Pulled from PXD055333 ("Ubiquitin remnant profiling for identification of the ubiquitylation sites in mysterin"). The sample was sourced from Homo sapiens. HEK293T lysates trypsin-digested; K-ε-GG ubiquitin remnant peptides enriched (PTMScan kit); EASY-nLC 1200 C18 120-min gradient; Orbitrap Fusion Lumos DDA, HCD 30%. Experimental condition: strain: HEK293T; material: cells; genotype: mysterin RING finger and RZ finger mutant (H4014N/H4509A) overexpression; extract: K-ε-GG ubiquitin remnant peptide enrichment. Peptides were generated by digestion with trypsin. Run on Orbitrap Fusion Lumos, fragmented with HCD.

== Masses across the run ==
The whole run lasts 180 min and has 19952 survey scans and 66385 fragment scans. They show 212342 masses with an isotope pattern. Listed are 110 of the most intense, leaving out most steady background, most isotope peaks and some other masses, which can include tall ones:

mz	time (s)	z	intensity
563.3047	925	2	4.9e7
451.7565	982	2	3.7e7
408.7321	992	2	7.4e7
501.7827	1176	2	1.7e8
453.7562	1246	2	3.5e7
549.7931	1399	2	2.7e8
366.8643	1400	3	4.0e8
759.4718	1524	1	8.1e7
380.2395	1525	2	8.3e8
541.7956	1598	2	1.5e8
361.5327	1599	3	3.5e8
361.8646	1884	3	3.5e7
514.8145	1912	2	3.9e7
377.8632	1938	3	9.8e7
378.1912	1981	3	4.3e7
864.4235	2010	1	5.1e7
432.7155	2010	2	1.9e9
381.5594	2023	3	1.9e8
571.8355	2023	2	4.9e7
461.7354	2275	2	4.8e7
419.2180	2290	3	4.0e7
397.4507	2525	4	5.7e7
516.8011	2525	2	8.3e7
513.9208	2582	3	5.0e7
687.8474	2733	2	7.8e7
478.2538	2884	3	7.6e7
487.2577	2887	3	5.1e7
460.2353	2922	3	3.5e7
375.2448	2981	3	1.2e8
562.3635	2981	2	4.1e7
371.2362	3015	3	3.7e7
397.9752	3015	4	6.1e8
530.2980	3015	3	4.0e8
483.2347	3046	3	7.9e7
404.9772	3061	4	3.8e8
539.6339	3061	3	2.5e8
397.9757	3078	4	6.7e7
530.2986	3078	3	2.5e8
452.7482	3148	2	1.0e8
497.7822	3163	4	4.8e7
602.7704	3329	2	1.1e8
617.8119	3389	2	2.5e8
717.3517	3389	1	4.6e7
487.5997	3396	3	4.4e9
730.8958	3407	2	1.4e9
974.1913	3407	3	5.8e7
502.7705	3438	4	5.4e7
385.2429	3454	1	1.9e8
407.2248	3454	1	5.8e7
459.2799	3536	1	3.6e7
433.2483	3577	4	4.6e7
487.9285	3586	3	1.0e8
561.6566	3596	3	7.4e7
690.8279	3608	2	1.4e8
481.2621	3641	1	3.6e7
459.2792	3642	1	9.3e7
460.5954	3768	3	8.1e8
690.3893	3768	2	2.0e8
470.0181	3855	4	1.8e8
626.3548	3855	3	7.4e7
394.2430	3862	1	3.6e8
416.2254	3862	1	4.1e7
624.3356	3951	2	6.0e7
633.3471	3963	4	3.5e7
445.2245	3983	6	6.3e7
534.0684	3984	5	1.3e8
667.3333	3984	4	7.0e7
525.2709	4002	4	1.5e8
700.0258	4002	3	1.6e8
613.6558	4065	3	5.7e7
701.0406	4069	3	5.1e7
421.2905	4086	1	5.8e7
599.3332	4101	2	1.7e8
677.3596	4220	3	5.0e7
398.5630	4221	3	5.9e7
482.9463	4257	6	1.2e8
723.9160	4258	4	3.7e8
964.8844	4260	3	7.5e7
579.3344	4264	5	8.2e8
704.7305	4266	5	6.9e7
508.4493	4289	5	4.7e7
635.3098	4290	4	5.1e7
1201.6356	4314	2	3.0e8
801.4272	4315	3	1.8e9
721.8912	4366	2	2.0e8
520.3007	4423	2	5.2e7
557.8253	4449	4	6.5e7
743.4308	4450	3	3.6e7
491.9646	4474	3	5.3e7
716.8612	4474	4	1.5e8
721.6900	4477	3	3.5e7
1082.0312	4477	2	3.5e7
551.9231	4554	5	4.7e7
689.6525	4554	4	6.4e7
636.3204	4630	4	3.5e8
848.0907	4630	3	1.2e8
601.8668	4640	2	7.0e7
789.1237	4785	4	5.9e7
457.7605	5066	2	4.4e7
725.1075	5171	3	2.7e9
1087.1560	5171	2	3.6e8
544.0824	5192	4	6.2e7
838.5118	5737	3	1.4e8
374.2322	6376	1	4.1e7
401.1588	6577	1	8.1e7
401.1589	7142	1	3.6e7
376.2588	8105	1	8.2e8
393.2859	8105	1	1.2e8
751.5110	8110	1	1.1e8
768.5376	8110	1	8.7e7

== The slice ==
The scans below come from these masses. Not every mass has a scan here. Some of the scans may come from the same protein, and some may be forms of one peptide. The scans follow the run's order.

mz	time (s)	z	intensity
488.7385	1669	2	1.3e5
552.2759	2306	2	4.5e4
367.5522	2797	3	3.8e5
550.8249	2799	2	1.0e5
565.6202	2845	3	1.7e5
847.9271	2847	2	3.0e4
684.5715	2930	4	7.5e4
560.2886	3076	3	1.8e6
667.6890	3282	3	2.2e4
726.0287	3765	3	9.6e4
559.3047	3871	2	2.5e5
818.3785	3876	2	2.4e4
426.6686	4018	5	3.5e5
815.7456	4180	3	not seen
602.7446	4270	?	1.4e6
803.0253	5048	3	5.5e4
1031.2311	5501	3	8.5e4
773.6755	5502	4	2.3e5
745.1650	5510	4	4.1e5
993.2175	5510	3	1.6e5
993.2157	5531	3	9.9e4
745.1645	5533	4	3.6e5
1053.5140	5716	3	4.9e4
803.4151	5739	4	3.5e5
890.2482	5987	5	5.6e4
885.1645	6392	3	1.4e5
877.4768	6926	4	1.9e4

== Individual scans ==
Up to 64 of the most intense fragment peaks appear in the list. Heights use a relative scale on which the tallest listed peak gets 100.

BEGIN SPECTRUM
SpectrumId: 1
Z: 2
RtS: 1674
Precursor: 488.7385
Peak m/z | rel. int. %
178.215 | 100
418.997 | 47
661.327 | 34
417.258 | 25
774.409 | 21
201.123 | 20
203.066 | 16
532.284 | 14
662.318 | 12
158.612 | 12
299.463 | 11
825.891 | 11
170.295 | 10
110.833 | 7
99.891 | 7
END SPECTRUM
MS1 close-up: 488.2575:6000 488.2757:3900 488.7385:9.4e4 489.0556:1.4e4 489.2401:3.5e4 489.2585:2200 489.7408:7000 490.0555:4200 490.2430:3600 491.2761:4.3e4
Explained peaks: y(2) +K(+114.04)R = 417.258 | y(3) +D = 532.284 | y(4) +E = 661.327 | y(5) +L = 774.409 | b(2) +SD = 203.066
First choice: SDLEDK(+114.04)R (99%)

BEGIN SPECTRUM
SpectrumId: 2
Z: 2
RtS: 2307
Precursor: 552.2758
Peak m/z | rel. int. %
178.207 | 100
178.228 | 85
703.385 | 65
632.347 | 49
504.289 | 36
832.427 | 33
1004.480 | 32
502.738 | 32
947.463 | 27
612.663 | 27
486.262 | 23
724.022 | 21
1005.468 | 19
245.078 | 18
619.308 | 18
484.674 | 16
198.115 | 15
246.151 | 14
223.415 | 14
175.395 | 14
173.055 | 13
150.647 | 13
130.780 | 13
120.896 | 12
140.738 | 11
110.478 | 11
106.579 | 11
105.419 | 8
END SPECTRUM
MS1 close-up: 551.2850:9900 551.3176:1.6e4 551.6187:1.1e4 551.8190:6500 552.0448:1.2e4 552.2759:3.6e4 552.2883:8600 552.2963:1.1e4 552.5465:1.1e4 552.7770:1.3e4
Explained peaks: y(3) +SK(+114.04)R = 504.289 | y(4) +Q = 632.347 | y(5) +A = 703.385 | y(6) +E = 832.427 | y(7) +D = 947.463 | y(8) +G = 1004.480 | y(8)^2 = 502.738
First choice: VGDEAQSK(+114.04)R (99%)

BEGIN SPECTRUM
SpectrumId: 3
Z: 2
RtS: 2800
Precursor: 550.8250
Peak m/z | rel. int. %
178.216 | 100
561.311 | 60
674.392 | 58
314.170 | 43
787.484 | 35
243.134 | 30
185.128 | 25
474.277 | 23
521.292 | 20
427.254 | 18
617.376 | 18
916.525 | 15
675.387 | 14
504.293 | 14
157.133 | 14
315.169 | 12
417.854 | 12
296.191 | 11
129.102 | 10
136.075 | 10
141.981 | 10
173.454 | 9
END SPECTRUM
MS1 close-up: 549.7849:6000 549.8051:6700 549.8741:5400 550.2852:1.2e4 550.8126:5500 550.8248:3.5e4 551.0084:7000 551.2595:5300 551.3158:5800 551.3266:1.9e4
Explained peaks: y(3) +GK(+114.04)R = 474.277 | y(4) +S = 561.311 | y(5) +L = 674.392 | y(6) +L = 787.484 | y(7) +E = 916.525 | b(2) +LA = 185.128 | b(3) +E = 314.170 | b(4) +L = 427.254 | a(2) = 157.133 | internal EL = 243.134
First choice: LAELLSGK(+114.04)R (99%)

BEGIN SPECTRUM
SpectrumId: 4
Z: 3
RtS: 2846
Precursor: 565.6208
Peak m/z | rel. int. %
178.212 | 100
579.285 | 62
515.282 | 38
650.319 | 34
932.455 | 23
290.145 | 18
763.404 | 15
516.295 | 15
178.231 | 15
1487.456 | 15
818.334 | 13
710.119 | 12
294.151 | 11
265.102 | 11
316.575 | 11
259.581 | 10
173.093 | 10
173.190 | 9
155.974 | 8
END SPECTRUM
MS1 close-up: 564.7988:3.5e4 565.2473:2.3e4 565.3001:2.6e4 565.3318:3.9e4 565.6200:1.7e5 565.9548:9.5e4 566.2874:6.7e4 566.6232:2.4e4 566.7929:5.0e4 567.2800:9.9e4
Explained peaks: y(2) +M(+15.99)K = 294.151 | y(5) +PST = 579.285 | y(5)^2 = 290.145 | y(6) +A = 650.319 | y(7) +L = 763.404 | b(7) = 932.455 | y(5)-64 = 515.282
First choice: M(+15.99)QK(+114.04)EITALAPSTM(+15.99)K (90%)

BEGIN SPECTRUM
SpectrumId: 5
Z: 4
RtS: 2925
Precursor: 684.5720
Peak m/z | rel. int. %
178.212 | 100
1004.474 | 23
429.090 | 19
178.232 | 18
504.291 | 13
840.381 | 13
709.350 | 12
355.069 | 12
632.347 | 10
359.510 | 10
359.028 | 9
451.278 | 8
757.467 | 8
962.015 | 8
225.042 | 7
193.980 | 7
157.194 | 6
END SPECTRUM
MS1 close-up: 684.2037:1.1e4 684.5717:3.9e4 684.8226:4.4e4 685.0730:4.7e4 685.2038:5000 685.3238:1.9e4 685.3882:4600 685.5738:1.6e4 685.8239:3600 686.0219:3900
Explained peaks: y(3) +SK(+114.04)R = 504.291 | y(4) +Q = 632.347 | y(8) = 1004.474 | b(7) = 709.350 | b(8) +M = 840.381
First choice: HQGVMVGMGQK(+114.04)DSYVGDEAQSK(+114.04)R (35%)

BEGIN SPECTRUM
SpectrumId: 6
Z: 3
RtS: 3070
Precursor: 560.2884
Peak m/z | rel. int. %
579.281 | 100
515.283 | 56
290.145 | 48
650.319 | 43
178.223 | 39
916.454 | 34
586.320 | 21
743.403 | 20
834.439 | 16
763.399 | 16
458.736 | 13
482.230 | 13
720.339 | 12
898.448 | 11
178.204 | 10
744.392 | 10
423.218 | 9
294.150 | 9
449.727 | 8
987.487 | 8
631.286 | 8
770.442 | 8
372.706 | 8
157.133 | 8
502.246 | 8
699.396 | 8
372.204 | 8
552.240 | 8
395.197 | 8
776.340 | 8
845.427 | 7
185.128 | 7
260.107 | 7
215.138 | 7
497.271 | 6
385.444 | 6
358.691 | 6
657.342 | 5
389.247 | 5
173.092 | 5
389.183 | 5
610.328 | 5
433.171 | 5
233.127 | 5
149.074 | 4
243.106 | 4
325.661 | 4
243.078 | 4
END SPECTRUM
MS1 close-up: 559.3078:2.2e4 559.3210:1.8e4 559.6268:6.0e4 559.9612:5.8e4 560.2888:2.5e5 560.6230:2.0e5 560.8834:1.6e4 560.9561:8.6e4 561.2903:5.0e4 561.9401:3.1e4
Against scan 4, this peptide measures about 16.00 Da lighter. Shared peaks include that scan's y(2), y(5), y(5)^2, y(6) and y(7). Shifted by that mass: that scan's b(7) to 916.454.
Explained peaks: y(2) +M(+15.99)K = 294.150 | y(3) +T = 395.197 | y(4) +S = 482.230 | y(5) +P = 579.281 | y(5)^2 = 290.145 | y(6) +A = 650.319 | y(6)^2 = 325.661 | y(7) +L = 763.399 | y(8) +A = 834.439 | b(2) +MQ = 260.107 | b(3) +K(+114.04) = 502.246 | b(4) +E = 631.286 | b(6) +IT = 845.427 | b(6)^2 = 423.218 | b(7) +A = 916.454 | b(7)^2 = 458.736 | b(8)^2 +L = 515.283 | y(6)-64 = 586.320 | y(8)-64 = 770.442 | b(2)-17 = 243.078 | b(7)-18 = 898.448 | b(7)-18^2 = 449.727 | internal AL-28 = 157.133 | internal TA = 173.092 | internal AL = 185.128 | internal IT = 215.138
First choice: MQK(+114.04)EITALAPSTM(+15.99)K (99%)

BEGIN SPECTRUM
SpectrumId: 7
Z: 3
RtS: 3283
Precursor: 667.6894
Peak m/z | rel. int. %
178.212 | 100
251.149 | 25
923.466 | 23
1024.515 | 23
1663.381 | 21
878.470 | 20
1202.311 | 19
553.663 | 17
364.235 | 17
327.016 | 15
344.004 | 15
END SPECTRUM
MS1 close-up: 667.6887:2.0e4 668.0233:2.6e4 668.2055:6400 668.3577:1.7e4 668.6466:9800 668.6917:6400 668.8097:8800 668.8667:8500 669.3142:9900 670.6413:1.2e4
Explained peaks: y(7) = 923.466 | y(8) +T = 1024.515 | b(2) +LH = 251.149 | b(3) +I = 364.235 | b(9) = 878.470
First choice: LHILASGADVTSANAK(+114.04)YR (90%)

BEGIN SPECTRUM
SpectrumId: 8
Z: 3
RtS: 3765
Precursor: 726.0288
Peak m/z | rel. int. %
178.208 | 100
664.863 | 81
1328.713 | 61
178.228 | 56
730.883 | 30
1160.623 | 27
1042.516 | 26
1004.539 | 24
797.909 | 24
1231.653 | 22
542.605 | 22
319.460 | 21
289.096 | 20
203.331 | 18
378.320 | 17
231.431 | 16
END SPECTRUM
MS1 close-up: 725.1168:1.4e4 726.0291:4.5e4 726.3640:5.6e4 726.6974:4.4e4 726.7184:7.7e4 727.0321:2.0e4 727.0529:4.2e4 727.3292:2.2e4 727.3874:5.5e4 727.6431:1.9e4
Explained peaks: y(8) = 1004.539 | y(10) +GV = 1160.623 | y(11) +A = 1231.653 | y(12) +P = 1328.713 | y(12)^2 = 664.863
First choice: ELC(+57.02)QSVMPAGVDK(+114.04)ISTAQK (50%); or ELC(+57.02)QSVMPAGVDKISTAQK(+114.04) (5%)

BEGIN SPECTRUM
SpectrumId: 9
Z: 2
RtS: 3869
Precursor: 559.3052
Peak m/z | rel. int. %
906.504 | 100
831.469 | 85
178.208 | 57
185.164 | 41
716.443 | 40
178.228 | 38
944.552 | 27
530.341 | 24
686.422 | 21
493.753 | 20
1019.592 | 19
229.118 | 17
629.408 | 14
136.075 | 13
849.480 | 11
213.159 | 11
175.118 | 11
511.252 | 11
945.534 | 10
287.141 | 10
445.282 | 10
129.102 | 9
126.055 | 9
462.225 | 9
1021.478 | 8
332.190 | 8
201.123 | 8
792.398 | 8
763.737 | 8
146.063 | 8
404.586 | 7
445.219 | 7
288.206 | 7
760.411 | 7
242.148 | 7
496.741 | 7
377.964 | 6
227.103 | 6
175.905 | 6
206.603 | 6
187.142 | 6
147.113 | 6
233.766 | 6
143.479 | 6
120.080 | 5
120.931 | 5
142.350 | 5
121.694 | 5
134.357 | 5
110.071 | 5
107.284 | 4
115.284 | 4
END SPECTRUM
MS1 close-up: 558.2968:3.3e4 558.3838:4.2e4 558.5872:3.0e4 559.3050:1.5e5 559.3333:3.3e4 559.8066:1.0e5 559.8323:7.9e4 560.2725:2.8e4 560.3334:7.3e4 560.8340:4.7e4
Explained peaks: y(1) +R = 175.118 | y(2) +L = 288.206 | y(3) +K(+114.04) = 530.341 | y(4) +V = 629.408 | y(5) +S = 716.443 | y(6) +D = 831.469 | y(7) +I = 944.552 | b(2) +(+42.01)-MI = 287.141 | a(1) = 146.063
First choice: (+42.01)-MIDSVK(+114.04)LR (99%)
Probably mixed in: VLGYIQLGQK/2 at m/z 559.83, with y(1) = 147.113 | b(2) = 213.159 | y(3) = 332.190 | y(6) = 686.422 | y(7) = 849.480 | y(8) = 906.504 | y(9) = 1019.592

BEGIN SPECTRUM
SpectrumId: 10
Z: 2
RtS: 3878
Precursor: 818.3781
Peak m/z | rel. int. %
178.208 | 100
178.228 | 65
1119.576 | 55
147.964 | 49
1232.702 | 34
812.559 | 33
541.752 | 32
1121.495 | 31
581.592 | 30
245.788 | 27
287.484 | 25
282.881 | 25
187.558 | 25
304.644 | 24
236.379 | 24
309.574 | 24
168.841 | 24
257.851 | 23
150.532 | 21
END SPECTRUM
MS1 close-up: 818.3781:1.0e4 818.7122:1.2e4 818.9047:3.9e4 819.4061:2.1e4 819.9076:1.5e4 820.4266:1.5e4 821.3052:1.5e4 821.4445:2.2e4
Explained peaks: no ion series assigned
First choice: unknown

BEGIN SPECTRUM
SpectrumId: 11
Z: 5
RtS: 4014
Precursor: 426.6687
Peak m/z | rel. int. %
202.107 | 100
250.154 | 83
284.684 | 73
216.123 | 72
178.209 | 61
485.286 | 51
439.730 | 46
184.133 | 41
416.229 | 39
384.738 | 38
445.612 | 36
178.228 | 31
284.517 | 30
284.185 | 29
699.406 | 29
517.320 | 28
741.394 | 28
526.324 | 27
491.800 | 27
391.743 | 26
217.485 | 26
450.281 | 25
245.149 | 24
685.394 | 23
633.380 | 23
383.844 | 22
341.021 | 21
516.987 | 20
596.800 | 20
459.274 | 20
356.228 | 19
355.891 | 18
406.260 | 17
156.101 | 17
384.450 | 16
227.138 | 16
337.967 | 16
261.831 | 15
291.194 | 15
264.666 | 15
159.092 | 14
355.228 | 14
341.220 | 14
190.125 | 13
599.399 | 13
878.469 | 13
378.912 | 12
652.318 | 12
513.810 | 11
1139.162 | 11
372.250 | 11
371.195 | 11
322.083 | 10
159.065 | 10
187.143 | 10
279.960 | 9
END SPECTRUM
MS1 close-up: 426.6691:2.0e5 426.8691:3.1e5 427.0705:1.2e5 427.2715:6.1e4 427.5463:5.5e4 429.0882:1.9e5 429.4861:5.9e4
Explained peaks: no ion series assigned
First choice: unidentified

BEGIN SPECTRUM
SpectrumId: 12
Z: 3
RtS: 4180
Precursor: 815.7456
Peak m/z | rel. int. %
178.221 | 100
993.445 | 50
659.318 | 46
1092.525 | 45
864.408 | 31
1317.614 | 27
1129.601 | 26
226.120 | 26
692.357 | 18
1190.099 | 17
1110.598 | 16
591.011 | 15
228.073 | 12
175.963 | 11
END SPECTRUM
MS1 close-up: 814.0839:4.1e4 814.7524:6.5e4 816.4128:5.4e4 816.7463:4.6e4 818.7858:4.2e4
Explained peaks: y(6) = 692.357 | y(8) +GD = 864.408 | y(9) +E = 993.445 | y(10) +V = 1092.525 | y(12) +PQ = 1317.614 | y(12)^2 = 659.318 | b(10)-18 = 1110.598 | internal PQ = 226.120
First choice: K(+114.04)NVLLANSSSPQVEGDFAMAPR (60%)

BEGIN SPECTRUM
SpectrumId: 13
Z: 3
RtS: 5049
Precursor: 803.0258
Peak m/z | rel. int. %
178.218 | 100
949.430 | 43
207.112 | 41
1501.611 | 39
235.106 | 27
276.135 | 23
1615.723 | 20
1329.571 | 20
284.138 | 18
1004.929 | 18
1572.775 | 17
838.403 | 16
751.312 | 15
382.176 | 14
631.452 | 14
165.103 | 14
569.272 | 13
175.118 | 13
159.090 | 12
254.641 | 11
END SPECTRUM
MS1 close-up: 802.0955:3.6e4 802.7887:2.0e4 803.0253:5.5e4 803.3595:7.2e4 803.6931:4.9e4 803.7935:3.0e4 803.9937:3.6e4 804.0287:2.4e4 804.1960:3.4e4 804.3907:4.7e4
Explained peaks: y(1) +R = 175.118 | y(5) = 838.403 | y(10) = 1329.571 | y(12) +GD = 1501.611 | y(12)^2 = 751.312 | y(15)^2 +PWL = 949.430 | b(2) +SF = 235.106 | b(3) +F = 382.176 | y(16)-17^2 = 1004.929 | a(2) = 207.112 | internal FQ = 276.135 | internal PW = 284.138 | internal PWLGD = 569.272 | imm(W) = 159.090
First choice: SFFQPWLGDTGSDMNK(+114.04)FC(+57.02)R (90%)

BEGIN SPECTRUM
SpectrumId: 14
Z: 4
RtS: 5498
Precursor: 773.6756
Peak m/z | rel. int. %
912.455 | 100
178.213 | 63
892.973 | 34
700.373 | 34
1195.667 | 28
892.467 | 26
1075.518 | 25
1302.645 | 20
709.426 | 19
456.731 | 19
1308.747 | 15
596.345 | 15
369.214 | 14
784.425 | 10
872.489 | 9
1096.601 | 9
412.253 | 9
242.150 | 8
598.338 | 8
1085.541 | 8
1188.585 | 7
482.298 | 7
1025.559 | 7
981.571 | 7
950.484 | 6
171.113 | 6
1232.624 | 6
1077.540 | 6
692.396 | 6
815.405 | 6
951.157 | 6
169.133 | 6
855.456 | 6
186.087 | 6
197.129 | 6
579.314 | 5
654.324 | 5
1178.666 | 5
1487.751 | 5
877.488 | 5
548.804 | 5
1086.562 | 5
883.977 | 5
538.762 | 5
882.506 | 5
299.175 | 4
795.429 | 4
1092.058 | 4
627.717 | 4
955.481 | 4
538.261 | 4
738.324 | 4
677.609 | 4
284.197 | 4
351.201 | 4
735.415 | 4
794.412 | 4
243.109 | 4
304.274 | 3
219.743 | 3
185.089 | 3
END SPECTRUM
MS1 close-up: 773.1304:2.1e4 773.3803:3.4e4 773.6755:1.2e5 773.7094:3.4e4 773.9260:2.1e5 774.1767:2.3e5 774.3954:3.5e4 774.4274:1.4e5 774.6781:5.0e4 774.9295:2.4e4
Explained peaks: y(5) = 700.373 | y(6) +D = 815.405 | y(7) +P = 912.455 | y(7)^2 = 456.731 | y(8) +Y = 1075.518 | y(8)^2 = 538.261 | y(10) +NL = 1302.645 | y(13)^2 +TAI = 794.412 | y(15)^2 +PV = 892.467 | b(2) +GI = 171.113 | b(3) +L = 284.197 | b(4) +Q = 412.253 | b(7) +LDK(+114.04) = 882.506 | b(8) +V = 981.571 | b(9) +D = 1096.601 | b(9)^2 = 548.804 | b(10) +V = 1195.667 | b(10)^2 = 598.338 | b(11) +I = 1308.747 | internal PV-28 = 169.133 | internal PV = 197.129 | internal LQ = 242.150 | internal PVTA = 369.214 | internal PVTAI = 482.298 | internal PVTAIN = 596.345 | y(8)^2+i = 538.762 | y(15)^2+i = 892.973
First choice: GILQLDK(+114.04)VDVIPVTAINLYPDGPEK(+114.04)R (75%)

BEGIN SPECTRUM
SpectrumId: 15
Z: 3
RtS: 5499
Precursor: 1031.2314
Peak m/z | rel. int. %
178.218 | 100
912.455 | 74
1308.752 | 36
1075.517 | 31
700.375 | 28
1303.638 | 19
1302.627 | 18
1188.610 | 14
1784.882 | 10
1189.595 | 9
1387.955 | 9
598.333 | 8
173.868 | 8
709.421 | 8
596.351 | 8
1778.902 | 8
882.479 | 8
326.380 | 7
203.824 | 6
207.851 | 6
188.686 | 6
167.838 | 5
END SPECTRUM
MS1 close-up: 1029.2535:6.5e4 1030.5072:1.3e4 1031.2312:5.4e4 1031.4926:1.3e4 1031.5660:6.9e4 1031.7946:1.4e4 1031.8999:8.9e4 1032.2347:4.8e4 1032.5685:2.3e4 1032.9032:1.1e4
Explained peaks: no ion series assigned
First choice: unknown

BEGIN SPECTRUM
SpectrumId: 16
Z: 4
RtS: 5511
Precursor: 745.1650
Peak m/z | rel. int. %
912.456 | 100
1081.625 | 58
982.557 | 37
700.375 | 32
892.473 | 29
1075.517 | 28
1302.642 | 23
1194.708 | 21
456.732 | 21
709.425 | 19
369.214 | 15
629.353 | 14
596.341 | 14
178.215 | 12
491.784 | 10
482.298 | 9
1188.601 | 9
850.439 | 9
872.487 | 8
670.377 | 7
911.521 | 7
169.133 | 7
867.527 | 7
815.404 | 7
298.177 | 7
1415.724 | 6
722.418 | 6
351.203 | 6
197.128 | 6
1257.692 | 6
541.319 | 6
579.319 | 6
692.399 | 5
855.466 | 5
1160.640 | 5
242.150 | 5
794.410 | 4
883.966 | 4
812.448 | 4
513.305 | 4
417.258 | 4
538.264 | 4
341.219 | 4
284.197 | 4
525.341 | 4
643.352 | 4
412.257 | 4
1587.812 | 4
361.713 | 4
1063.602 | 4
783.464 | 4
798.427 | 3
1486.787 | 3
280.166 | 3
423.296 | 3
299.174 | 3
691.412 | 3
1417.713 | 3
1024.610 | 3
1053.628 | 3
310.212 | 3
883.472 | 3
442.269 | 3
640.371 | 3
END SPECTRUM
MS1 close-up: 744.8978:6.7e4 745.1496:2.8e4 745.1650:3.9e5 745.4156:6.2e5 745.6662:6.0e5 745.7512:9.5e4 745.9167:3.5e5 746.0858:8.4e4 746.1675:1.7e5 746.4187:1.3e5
Explained peaks: y(2) +K(+114.04)R = 417.258 | y(4) +PE = 643.352 | y(5) +G = 700.375 | y(6) +D = 815.404 | y(7) +P = 912.456 | y(7)^2 = 456.732 | y(8) +Y = 1075.517 | y(8)^2 = 538.264 | y(9) +L = 1188.601 | y(10) +N = 1302.642 | y(11) +I = 1415.724 | y(13) +TA = 1587.812 | y(13)^2 = 794.410 | y(15)^2 +PV = 892.473 | b(3) +GIL = 284.197 | b(4) +Q = 412.257 | b(5) +L = 525.341 | b(6) +D = 640.371 | b(8) +KV = 867.527 | b(9) +D = 982.557 | b(9)^2 = 491.784 | b(10) +V = 1081.625 | b(10)^2 = 541.319 | b(11) +I = 1194.708 | y(15)-18^2 = 883.472 | y(15)-17^2 = 883.966 | y(20)-18^2 = 1160.640 | a(10) = 1053.628 | internal PV-28 = 169.133 | internal PV = 197.128 | internal LQ = 242.150 | internal PVT-18 = 280.166 | internal PVT = 298.177 | internal AIN = 299.174 | internal VIP = 310.212 | internal INL = 341.219 | internal PVTA = 369.214 | internal KVDV = 442.269 | internal PVTAI = 482.298 | internal PVTAIN = 596.341
First choice: GILQLDKVDVIPVTAINLYPDGPEK(+114.04)R (99%)

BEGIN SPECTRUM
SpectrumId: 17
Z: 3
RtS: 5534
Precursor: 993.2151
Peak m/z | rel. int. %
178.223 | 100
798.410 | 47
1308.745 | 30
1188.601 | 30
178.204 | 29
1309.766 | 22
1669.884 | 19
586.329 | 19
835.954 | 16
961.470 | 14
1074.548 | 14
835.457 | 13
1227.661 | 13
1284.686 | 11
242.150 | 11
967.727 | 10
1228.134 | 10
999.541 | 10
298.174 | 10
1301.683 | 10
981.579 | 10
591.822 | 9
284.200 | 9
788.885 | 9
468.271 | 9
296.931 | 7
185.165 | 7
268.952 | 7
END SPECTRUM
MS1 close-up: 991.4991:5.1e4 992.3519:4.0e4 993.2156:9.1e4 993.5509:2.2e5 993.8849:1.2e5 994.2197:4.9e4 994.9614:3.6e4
Explained peaks: y(5) = 586.329 | y(7) +PD = 798.410 | y(8) +Y = 961.470 | y(9) +L = 1074.548 | y(10) +N = 1188.601 | y(11) +I = 1301.683 | y(15) = 1669.884 | y(15)^2 = 835.457 | b(3) +GIL = 284.200 | b(8) = 981.579 | b(11) +DVI = 1308.745 | internal LQ = 242.150 | internal PVT = 298.174 | y(15)^2+i = 835.954
First choice: GILQLDK(+114.04)VDVIPVTAINLYPDGPEKR (90%)

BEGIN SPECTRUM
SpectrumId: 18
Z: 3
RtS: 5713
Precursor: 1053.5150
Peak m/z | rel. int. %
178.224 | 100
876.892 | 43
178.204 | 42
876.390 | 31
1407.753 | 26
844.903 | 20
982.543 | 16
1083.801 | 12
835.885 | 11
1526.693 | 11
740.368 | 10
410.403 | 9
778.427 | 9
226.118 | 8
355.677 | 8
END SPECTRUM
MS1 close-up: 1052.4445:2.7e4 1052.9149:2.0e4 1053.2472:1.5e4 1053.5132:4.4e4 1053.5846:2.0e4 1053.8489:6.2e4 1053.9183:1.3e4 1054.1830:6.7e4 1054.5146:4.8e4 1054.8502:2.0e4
Explained peaks: y(13) = 1526.693 | y(15)^2 +PQ = 876.390 | b(8) = 982.543 | b(12) = 1407.753 | y(15)^2+i = 876.892
First choice: SLLVVHFWAPWAPQC(+57.02)AQM(+15.99)NEVM(+15.99)AELAK (60%)

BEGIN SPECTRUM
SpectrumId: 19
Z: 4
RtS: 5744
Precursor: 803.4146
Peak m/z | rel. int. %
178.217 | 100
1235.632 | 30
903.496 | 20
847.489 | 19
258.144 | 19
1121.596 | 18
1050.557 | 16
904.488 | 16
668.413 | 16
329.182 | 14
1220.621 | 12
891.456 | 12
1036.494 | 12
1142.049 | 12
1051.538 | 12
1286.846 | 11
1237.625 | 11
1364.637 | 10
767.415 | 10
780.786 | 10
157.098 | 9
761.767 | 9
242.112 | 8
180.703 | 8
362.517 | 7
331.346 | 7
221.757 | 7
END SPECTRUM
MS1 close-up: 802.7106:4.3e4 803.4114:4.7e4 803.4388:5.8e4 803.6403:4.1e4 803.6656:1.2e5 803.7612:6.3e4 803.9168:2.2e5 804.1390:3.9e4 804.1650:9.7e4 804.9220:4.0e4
Explained peaks: y(7) = 903.496 | y(8) +F = 1050.557 | y(10) +NA = 1235.632 | b(3) +SGL = 258.144 | b(4) +A = 329.182 | b(11) = 1121.596
First choice: SGLAIVSQHDLDQLQADAINAFGESLQK(+114.04)K (60%)

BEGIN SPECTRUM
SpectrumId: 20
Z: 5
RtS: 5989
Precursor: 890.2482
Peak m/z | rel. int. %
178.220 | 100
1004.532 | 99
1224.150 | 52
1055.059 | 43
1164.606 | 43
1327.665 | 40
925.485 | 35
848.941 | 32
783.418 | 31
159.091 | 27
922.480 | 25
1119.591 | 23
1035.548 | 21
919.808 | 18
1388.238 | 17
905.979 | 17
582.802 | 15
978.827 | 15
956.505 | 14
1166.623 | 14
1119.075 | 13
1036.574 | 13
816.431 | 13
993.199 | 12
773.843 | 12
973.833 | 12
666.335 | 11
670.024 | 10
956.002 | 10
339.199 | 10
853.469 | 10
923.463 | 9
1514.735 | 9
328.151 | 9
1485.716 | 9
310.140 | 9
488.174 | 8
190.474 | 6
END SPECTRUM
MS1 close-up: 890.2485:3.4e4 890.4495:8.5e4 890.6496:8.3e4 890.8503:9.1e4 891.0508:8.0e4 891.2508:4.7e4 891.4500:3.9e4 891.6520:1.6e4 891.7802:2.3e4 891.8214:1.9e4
Explained peaks: y(14)^2 = 783.418 | y(15)^2 +M = 848.941 | y(17)^2 +TI = 956.002 | y(18)^2 +P = 1004.532 | y(18)^3 = 670.024 | y(19)^2 +T = 1055.059 | y(20)^2 +Q = 1119.075 | y(22)^2 +PL = 1224.150 | y(22)^3 = 816.431 | y(25)^3 +PTE = 925.485 | y(26)^3 +C(+57.02) = 978.827 | b(8) = 922.480 | b(9) +L = 1035.548 | b(10) +E = 1164.606 | b(10)^2 = 582.802 | b(11) +Y = 1327.665 | y(21)-18^2 = 1166.623 | internal PTE-18 = 310.140 | internal PTE = 328.151 | imm(W) = 159.091 | y(17)^2+i = 956.505
First choice: NPFHLELALEYWC(+57.02)PTEPLQTPTIMGSYLGVAHQRPPQR (90%)

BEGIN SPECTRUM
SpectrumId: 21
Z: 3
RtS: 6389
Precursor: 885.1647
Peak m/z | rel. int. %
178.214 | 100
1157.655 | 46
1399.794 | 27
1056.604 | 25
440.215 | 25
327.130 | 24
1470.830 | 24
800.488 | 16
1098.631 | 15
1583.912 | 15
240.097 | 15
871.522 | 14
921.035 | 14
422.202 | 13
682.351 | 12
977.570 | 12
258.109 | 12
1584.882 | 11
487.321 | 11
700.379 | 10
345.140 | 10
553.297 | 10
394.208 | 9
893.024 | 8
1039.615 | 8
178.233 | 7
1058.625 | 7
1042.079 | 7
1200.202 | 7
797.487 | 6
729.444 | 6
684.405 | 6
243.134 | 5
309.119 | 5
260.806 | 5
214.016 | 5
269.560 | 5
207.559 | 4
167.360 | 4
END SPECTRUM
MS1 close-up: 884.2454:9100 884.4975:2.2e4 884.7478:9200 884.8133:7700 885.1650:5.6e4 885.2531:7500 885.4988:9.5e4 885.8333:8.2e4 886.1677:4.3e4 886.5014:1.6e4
Explained peaks: y(5) = 487.321 | y(7) +EL = 729.444 | y(8) +A = 800.488 | y(9) +A = 871.522 | y(11) +GQ = 1056.604 | y(12) +T = 1157.655 | y(13) +K(+114.04) = 1399.794 | y(14) +A = 1470.830 | y(15) +L = 1583.912 | y(18)^2 +GSL = 921.035 | y(19)^2 +L = 977.570 | y(20)^2 +E = 1042.079 | y(21)^2 +L = 1098.631 | b(2) +EQ = 258.109 | b(3) +S = 345.140 | b(2)-18 = 240.097 | b(3)-18 = 327.130 | b(4)-18 = 440.215 | b(5)-18 = 553.297 | b(6)-18 = 682.351 | internal LE = 243.134
First choice: EQSILELGSLLAK(+114.04)TGQAAELGGLLK (99%)

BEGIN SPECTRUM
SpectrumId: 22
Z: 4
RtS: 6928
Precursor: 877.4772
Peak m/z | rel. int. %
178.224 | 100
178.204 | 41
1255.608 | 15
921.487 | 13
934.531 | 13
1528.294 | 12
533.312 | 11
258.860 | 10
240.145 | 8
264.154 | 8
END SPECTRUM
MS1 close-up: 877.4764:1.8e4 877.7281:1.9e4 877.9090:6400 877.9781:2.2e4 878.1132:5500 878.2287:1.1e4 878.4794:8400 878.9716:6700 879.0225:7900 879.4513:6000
Explained peaks: y(4) = 533.312 | y(10) = 1255.608 | b(17)^2 = 934.531
First choice: IIAPPERKYSVWIGGSILASLSTFQQMWISK (60%)

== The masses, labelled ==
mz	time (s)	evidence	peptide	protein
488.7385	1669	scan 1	SDLEDK(+114.04)R	RALA
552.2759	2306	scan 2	VGDEAQSK(+114.04)R	ACTG1 (or a close relative)
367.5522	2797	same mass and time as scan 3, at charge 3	LAELLSGK(+114.04)R	CAPN15
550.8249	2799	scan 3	LAELLSGK(+114.04)R	CAPN15
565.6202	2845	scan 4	M(+15.99)QK(+114.04)EITALAPSTM(+15.99)K	ACTG1 (or a close relative)
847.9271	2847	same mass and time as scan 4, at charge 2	M(+15.99)QK(+114.04)EITALAPSTM(+15.99)K	ACTG1 (or a close relative)
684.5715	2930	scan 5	HQGVMVGMGQK(+114.04)DSYVGDEAQSK(+114.04)R (only a guess)	ACTG1 (or a close relative), if the peptide is right
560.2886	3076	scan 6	MQK(+114.04)EITALAPSTM(+15.99)K	ACTG1 (or a close relative)
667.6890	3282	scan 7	LHILASGADVTSANAK(+114.04)YR	BAZ1A
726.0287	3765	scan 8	ELC(+57.02)QSVMPAGVDK(+114.04)ISTAQK (uncertain)	NUP205, if the peptide is right
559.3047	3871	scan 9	(+42.01)-MIDSVK(+114.04)LR	CEP78
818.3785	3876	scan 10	unknown	-
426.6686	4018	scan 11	unknown	-
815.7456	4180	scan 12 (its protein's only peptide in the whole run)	K(+114.04)NVLLANSSSPQVEGDFAMAPR (uncertain)	ANGEL1, if the peptide is right (rests on one peptide)
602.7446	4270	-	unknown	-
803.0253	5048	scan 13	SFFQPWLGDTGSDMNK(+114.04)FC(+57.02)R	CEP78
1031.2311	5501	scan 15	unknown	-
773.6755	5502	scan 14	GILQLDK(+114.04)VDVIPVTAINLYPDGPEK(+114.04)R (uncertain)	GINM1, if the peptide is right
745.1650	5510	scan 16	GILQLDKVDVIPVTAINLYPDGPEK(+114.04)R	GINM1
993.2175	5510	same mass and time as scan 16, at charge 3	GILQLDKVDVIPVTAINLYPDGPEK(+114.04)R	GINM1
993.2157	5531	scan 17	GILQLDK(+114.04)VDVIPVTAINLYPDGPEKR	GINM1
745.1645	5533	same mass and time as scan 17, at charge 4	GILQLDK(+114.04)VDVIPVTAINLYPDGPEKR	GINM1
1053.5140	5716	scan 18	SLLVVHFWAPWAPQC(+57.02)AQM(+15.99)NEVM(+15.99)AELAK (uncertain)	GLRX3, if the peptide is right
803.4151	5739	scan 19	SGLAIVSQHDLDQLQADAINAFGESLQK(+114.04)K (uncertain)	NUP205, if the peptide is right
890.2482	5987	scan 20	NPFHLELALEYWC(+57.02)PTEPLQTPTIMGSYLGVAHQRPPQR	NUP205
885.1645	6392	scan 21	EQSILELGSLLAK(+114.04)TGQAAELGGLLK	PSMD11
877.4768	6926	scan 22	IIAPPERKYSVWIGGSILASLSTFQQMWISK (uncertain)	ACTG1 (or a close relative), if the peptide is right

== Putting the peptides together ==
- Scans 2, 4 and 6: 2 peptides of Actin, cytoplasmic 2 (ACTG1, P63261). These scans cover residues 54-62 and 313-326 of its 375 residues. Each could also come from a close relative. Scans 5 and 22 may belong here too.
- Scans 9 and 13: 2 peptides of Centrosomal protein of 78 kDa (CEP78, Q5JTW2). These scans cover residues 1-8 and 75-93 of its 689 residues.